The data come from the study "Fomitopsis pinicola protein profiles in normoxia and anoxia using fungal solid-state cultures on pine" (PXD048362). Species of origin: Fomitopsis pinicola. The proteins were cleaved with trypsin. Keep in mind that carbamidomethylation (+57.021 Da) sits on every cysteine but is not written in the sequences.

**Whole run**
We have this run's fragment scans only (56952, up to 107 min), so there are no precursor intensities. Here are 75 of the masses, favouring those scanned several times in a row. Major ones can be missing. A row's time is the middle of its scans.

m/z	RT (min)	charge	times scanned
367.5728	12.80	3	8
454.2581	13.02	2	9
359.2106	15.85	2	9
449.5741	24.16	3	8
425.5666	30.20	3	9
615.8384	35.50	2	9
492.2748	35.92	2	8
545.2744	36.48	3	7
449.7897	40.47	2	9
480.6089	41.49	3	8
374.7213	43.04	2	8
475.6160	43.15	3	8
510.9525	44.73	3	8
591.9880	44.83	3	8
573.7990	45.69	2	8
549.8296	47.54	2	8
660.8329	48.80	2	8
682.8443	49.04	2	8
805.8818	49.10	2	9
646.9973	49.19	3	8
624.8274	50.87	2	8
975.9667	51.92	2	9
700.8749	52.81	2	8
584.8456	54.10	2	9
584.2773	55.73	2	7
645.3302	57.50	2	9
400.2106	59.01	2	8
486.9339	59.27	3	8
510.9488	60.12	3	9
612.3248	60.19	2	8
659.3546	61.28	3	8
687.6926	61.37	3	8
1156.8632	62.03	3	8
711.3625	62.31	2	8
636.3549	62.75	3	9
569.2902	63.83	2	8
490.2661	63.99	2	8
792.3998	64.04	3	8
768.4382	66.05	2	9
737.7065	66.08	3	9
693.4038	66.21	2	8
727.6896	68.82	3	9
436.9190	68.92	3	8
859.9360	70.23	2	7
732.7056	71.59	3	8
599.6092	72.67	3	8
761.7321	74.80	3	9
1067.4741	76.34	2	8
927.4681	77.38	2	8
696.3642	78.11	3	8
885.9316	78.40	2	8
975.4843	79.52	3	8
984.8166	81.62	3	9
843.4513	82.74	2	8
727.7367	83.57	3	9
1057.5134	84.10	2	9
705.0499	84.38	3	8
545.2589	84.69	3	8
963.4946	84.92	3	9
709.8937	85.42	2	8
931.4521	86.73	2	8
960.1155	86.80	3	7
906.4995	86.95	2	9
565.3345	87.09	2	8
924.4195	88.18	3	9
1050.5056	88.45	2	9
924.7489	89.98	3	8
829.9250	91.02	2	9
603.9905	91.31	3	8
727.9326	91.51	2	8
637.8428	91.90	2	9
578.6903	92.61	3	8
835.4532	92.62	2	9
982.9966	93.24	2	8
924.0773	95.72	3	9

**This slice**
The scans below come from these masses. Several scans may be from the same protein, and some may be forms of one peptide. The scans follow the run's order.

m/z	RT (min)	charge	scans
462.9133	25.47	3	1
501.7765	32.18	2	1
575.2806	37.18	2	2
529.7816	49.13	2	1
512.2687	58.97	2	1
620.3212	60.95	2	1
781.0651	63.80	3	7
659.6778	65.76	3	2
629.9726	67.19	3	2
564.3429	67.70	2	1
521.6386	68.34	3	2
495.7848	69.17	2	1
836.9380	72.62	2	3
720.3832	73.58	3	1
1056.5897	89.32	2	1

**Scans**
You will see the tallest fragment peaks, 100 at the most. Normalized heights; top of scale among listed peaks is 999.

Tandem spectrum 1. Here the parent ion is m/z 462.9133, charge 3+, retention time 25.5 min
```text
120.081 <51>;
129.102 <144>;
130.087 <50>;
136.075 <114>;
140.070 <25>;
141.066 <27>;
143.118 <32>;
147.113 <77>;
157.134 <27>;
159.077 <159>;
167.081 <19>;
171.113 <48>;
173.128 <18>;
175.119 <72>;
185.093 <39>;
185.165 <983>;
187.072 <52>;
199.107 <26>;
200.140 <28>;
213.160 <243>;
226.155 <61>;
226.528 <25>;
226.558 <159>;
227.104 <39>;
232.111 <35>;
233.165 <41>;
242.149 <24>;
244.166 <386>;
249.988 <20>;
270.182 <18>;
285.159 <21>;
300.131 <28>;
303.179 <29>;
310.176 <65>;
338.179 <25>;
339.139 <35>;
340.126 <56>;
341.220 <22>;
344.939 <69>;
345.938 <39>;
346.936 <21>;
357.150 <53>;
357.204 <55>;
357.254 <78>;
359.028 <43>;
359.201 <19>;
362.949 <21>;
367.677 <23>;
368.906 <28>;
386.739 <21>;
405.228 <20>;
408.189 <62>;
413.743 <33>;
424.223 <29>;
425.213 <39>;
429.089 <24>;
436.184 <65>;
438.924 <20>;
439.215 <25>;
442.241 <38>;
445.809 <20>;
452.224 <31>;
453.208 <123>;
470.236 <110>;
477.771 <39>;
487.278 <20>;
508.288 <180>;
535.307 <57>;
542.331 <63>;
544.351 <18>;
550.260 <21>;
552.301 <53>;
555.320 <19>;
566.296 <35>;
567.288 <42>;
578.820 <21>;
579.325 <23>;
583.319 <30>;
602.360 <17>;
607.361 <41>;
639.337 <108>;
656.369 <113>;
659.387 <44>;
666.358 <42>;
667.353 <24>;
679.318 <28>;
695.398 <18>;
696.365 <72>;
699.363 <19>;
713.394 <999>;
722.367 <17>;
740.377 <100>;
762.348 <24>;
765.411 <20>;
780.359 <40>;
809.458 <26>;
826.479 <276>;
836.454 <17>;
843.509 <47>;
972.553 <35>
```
Peptide call: ETSPEAIDKLQR 90%
Ions assigned: y1 at 175.119, y2 at 303.179, y9+++ at 357.204, y6++ at 386.739, y7-NH3++ at 413.743, y8-H2O++ at 477.771, y9++ at 535.307, y10++ at 578.820, y10++ 13C at 579.325, y5 at 659.387, y7-NH3 at 826.479, y7 at 843.509, y8 at 972.553
Another precursor seems to contribute: VLGNGQLPK (2+), giving y1 at 147.113, b2 at 213.160, y2 at 244.166, b3 at 270.182, y3 at 357.254, y5 at 542.331, y7 at 713.394

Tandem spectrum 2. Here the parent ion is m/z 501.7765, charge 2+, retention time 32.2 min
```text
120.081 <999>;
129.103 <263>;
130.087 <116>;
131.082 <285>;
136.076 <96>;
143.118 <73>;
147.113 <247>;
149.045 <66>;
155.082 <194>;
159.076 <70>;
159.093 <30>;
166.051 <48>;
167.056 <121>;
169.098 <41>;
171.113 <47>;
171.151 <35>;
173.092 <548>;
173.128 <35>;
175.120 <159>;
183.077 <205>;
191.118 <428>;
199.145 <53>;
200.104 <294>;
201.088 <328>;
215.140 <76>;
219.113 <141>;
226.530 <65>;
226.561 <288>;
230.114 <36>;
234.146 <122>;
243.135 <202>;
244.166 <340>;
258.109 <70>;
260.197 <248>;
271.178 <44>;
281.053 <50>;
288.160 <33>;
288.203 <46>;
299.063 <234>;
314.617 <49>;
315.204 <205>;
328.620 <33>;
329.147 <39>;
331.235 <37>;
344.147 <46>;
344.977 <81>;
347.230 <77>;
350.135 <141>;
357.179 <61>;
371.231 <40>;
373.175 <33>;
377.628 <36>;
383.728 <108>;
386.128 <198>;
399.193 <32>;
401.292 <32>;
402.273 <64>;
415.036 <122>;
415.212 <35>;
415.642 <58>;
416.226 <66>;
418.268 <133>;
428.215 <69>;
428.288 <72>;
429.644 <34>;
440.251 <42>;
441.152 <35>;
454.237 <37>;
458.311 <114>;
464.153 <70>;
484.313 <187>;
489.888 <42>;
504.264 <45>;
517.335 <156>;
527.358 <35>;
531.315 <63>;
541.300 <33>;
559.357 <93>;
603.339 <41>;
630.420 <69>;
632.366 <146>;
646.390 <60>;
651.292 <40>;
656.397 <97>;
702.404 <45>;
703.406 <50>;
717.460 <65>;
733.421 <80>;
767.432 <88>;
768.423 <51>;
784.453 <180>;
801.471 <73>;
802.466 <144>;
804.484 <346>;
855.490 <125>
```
Peptide call: EAGLTEAALK 99%
Ions assigned: y1-H2O at 129.103, y1-NH3 at 130.087, y1 at 147.113, a2 at 173.092, b2-H2O at 183.077, b2 at 201.088, a3 at 230.114, b3 at 258.109, y2 at 260.197, y3 at 331.235, TEAA internal at 373.175, y4 at 402.273, b5-H2O at 454.237, y5 at 531.315, y6 at 632.366, y8-H2O at 784.453, y8 at 802.466, y9-H2O at 855.490
Another precursor seems to contribute: AQVVVDEIK (2+), giving b2 at 200.104, y4 at 504.264, y5 at 603.339, y6 at 702.404, y7 at 801.471

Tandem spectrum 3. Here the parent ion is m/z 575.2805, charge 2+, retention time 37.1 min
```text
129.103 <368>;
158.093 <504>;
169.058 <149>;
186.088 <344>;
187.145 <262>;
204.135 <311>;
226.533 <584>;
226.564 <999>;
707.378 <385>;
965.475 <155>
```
Peptide call: NAEQGFDALGK 90%
Ions assigned: y1-H2O at 129.103, a2 at 158.093, b2-NH3 at 169.058, b2 at 186.088, y2 at 204.135, y7 at 707.378

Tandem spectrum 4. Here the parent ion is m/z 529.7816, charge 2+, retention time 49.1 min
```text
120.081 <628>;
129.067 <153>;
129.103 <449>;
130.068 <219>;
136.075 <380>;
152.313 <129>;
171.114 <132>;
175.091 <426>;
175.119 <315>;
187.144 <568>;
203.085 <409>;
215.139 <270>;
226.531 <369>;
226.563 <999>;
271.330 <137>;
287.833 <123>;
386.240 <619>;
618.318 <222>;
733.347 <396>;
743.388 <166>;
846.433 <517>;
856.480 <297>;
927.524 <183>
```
Peptide call: MALDLEPAAK 90%
Ions assigned: y1-H2O at 129.103, a2 at 175.091, b2 at 203.085, y4 at 386.240, y7 at 743.388, y8 at 856.480, y9 at 927.524

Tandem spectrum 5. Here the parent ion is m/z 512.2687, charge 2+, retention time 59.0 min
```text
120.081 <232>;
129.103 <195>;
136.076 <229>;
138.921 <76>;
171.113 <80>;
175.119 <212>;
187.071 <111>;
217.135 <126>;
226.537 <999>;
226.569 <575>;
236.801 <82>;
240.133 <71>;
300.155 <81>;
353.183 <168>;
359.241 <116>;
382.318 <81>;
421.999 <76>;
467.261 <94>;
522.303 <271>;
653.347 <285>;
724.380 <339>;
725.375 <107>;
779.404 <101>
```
Peptide call: EGLAMYLAR 99%
Ions assigned: imm. Y at 136.076, y1 at 175.119, b2 at 187.071, b3 at 300.155, b4-H2O at 353.183, y3 at 359.241, y4 at 522.303, y5 at 653.347, y6 at 724.380

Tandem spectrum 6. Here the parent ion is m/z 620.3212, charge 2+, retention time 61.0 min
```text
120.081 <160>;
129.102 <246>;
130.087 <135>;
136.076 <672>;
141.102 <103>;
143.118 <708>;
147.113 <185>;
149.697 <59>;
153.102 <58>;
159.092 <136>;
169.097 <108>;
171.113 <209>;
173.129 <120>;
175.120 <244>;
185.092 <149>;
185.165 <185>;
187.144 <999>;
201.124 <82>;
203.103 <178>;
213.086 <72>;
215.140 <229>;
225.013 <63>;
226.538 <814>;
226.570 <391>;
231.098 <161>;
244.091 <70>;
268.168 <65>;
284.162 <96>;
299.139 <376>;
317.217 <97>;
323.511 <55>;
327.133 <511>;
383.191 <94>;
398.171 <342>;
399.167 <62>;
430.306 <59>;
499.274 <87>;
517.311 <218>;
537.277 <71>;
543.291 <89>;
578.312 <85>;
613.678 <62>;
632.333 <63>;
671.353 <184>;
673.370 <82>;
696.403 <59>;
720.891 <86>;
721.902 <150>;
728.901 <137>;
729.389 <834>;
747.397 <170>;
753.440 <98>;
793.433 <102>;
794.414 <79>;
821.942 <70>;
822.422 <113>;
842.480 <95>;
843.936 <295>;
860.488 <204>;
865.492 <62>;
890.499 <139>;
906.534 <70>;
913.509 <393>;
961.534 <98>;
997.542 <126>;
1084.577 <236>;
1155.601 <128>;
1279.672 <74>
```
Peptide call: YYALPDLQTR 99%
Ions assigned: imm. Y at 136.076, y1 at 175.120, a2 at 299.139, b2 at 327.133, b3 at 398.171, y4 at 517.311, y5 at 632.333, y6 at 729.389, y7 at 842.480, y8 at 913.509
Another precursor seems to contribute: TLTTVWASHLSDELKR (3+), giving b2 at 215.140, y6 at 747.397, y7 at 860.488, y8 at 997.542, y9 at 1084.577

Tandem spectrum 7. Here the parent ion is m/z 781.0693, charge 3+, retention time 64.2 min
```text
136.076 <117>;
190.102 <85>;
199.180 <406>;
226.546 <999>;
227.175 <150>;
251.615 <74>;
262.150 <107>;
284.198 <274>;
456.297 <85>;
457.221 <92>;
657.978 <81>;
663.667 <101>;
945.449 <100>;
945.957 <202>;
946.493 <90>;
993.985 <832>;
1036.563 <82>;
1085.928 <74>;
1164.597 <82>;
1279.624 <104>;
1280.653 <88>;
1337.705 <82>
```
Peptide call: LIGAPPGYVGHDQGGQLTEYIR 90%
Ions assigned: imm. Y at 136.076, a2 at 199.180, b2 at 227.175, b3 at 284.198, YVGH internal at 457.221, y17++ at 945.449, b19++ at 945.957, y18++ at 993.985, y10 at 1164.597, y11 at 1279.624

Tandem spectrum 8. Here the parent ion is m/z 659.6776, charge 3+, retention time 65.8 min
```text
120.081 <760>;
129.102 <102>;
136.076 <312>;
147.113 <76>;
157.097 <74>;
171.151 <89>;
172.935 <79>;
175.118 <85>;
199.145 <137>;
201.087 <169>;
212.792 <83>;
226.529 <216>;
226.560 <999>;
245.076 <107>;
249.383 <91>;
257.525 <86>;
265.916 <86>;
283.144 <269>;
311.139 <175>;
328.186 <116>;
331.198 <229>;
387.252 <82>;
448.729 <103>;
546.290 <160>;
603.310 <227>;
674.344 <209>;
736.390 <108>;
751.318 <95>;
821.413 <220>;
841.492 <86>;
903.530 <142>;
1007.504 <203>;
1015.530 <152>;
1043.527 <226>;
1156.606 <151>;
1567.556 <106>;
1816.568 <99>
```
Peptide call: NEQRPIASFLFAGPSGTGK 90%
Ions assigned: imm. F at 120.081, y1-H2O at 129.102, y1 at 147.113, b8++ at 448.729, y6 at 546.290, y7 at 603.310, y8 at 674.344, y9 at 821.413, a9 at 1015.530, b9 at 1043.527, b10 at 1156.606

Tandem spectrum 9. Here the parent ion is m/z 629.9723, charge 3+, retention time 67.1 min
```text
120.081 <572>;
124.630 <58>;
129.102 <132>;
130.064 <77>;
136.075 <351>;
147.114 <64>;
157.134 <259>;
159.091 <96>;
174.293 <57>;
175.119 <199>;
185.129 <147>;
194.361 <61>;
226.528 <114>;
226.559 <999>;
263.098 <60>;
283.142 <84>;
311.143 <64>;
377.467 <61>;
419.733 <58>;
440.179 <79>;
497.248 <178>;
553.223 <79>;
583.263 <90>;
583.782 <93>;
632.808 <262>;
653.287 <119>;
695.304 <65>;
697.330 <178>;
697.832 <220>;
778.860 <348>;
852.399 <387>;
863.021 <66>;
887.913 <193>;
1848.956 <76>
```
Peptide call: LAFYEVGDRPYWSER 99%
Ions assigned: imm. F at 120.081, imm. Y at 136.075, a2 at 157.134, imm. W at 159.091, y1 at 175.119, b2 at 185.129, FYE internal at 440.179, y7++ at 497.248, y10++ at 632.808, y11++ at 697.330, y11++ 13C at 697.832, y12++ at 778.860, y13++ at 852.399, y14++ at 887.913

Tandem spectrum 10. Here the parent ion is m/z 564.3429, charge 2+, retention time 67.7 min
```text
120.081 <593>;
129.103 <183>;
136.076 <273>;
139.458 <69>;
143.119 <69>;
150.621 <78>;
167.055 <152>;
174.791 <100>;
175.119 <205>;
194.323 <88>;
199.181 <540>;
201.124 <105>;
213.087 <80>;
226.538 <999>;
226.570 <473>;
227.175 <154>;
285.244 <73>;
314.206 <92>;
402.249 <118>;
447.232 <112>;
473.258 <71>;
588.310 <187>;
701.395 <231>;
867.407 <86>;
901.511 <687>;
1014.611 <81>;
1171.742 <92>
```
Peptide call: IISLLADNIR 99%
Ions assigned: y1 at 175.119, a2 at 199.181, b2 at 227.175, b3 at 314.206, y3 at 402.249, y5 at 588.310, y6 at 701.395, y8 at 901.511, y9 at 1014.611

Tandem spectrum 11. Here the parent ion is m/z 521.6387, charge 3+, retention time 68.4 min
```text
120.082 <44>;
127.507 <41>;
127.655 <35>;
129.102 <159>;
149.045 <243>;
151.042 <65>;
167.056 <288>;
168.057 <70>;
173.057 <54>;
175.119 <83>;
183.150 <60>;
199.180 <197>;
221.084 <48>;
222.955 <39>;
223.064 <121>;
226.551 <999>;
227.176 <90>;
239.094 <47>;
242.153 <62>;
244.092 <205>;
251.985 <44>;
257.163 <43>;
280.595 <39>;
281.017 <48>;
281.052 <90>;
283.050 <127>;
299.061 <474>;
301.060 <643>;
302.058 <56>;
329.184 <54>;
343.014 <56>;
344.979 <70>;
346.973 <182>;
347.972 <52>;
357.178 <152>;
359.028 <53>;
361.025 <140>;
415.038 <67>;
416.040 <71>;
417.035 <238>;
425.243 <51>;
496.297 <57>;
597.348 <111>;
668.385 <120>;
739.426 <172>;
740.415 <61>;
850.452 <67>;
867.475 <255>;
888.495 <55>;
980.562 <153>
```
Peptide call: ILDGALIQAATLAHR 99%
Ions assigned: y1 at 175.119, a2 at 199.180, b2 at 227.176, GAL internal at 242.153, DGA internal at 244.092, LDGA internal at 357.178, y8-H2O++ at 425.243, y4 at 496.297, y5 at 597.348, y6 at 668.385, y7 at 739.426, y8-NH3 at 850.452, y8 at 867.475, y9 at 980.562

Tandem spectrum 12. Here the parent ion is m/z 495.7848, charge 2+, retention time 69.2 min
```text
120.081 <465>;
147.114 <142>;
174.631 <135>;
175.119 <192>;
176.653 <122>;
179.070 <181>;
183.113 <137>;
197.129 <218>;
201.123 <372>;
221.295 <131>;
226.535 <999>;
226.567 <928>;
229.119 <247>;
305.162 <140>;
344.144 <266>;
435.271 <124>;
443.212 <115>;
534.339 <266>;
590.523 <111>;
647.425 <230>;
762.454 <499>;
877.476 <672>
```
Peptide call: IDDIVIFR 99%
Ions assigned: imm. F at 120.081, y1 at 175.119, a2 at 201.123, b2 at 229.119, y2-NH3 at 305.162, b3 at 344.144, y3 at 435.271, DDIV internal at 443.212, y4 at 534.339, y5 at 647.425, y6 at 762.454, y7 at 877.476

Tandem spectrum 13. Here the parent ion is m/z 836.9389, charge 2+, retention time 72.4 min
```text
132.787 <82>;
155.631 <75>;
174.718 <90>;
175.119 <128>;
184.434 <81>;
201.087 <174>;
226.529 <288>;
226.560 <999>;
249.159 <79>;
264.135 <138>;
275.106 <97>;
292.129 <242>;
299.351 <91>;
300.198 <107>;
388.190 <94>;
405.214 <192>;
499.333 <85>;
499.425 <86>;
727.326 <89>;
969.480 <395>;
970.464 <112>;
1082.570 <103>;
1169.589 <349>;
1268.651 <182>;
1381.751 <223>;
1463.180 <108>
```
Peptide call: QYLVSIGYSPVYGAR 90%
Ions assigned: y1 at 175.119, a2 at 264.135, b2-NH3 at 275.106, b2 at 292.129, b3-NH3 at 388.190, b3 at 405.214, y9 at 969.480, y10 at 1082.570, y11 at 1169.589, y12 at 1268.651, y13 at 1381.751

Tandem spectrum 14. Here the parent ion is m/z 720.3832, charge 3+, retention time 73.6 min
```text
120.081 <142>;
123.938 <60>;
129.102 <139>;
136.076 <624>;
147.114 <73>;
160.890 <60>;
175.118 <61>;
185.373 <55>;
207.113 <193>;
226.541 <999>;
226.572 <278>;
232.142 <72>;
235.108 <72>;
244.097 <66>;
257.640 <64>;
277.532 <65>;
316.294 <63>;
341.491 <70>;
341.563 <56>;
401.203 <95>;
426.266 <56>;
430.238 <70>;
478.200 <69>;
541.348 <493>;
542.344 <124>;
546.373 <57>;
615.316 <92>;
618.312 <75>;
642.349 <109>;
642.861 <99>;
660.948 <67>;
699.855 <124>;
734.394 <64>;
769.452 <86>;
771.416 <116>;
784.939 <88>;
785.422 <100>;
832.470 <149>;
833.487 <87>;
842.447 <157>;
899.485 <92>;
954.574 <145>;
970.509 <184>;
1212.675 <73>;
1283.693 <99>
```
Peptide call: YAQDLTALAEEGKLDPVIGR 99%
Ions assigned: imm. Y at 136.076, y1 at 175.118, a2 at 207.113, y2 at 232.142, b2 at 235.108, DLTA internal at 401.203, b4 at 478.200, y5 at 541.348, y12++ at 642.349, y7 at 769.452, y15++ at 784.939, y16-H2O++ at 832.470, y9 at 954.574, y11 at 1212.675, y12 at 1283.693

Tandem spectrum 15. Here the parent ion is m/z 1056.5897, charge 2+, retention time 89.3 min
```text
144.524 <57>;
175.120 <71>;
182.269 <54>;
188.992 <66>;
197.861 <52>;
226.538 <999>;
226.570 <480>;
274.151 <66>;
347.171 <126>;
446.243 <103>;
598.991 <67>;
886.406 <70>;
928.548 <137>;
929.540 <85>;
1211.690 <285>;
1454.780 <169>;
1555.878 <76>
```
Peptide call: FAQVLVNEPSVPETISILR 90%
Ions assigned: y1 at 175.120, b3 at 347.171, b4 at 446.243, y8 at 928.548, y11 at 1211.690, y13 at 1454.780

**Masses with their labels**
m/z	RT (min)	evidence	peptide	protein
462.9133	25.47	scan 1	ETSPEAIDKLQR	Clp R domain-containing protein (S8G200)
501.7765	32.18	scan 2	EAGLTEAALK	Clp R domain-containing protein (S8G200)
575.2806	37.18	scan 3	NAEQGFDALGK	Clp R domain-containing protein (S8G200)
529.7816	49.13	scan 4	MALDLEPAAK	Clp R domain-containing protein (S8G200)
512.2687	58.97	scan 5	EGLAMYLAR	Nucleoporin (S8EKM3)
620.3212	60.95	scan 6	YYALPDLQTR	Clp R domain-containing protein (S8G200)
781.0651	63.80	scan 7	LIGAPPGYVGHDQGGQLTEYIR	Clp R domain-containing protein (S8G200)
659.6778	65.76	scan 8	NEQRPIASFLFAGPSGTGK	Clp R domain-containing protein (S8G200)
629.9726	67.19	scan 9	LAFYEVGDRPYWSER	Nucleoporin (S8EKM3)
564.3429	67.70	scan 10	IISLLADNIR	Nucleoporin (S8EKM3)
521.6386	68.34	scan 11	ILDGALIQAATLAHR	Clp R domain-containing protein (S8G200)
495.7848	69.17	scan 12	IDDIVIFR	Clp R domain-containing protein (S8G200)
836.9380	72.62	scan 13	QYLVSIGYSPVYGAR	Clp R domain-containing protein (S8G200)
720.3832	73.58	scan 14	YAQDLTALAEEGKLDPVIGR	Clp R domain-containing protein (S8G200)
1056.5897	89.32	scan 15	FAQVLVNEPSVPETISILR	Clp R domain-containing protein (S8G200)

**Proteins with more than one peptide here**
- Scans 1, 2, 3, 4, 6, 7, 8, 11, 12, 13, 14 and 15: 12 peptides of Clp R domain-containing protein (FOMPIDRAFT_1021990, S8G200, Fomitopsis schrenkii). These scans cover residues 143-152, 168-198, 351-369, 383-397, 424-435, 521-530, 614-632, 667-688, 778-785 and 812-836 of its 906 residues.
- Scans 5, 9 and 10: 3 peptides of Nucleoporin (FOMPIDRAFT_98858, S8EKM3, Fomitopsis schrenkii). These scans cover residues 276-285, 648-662 and 682-690 of its 1357 residues.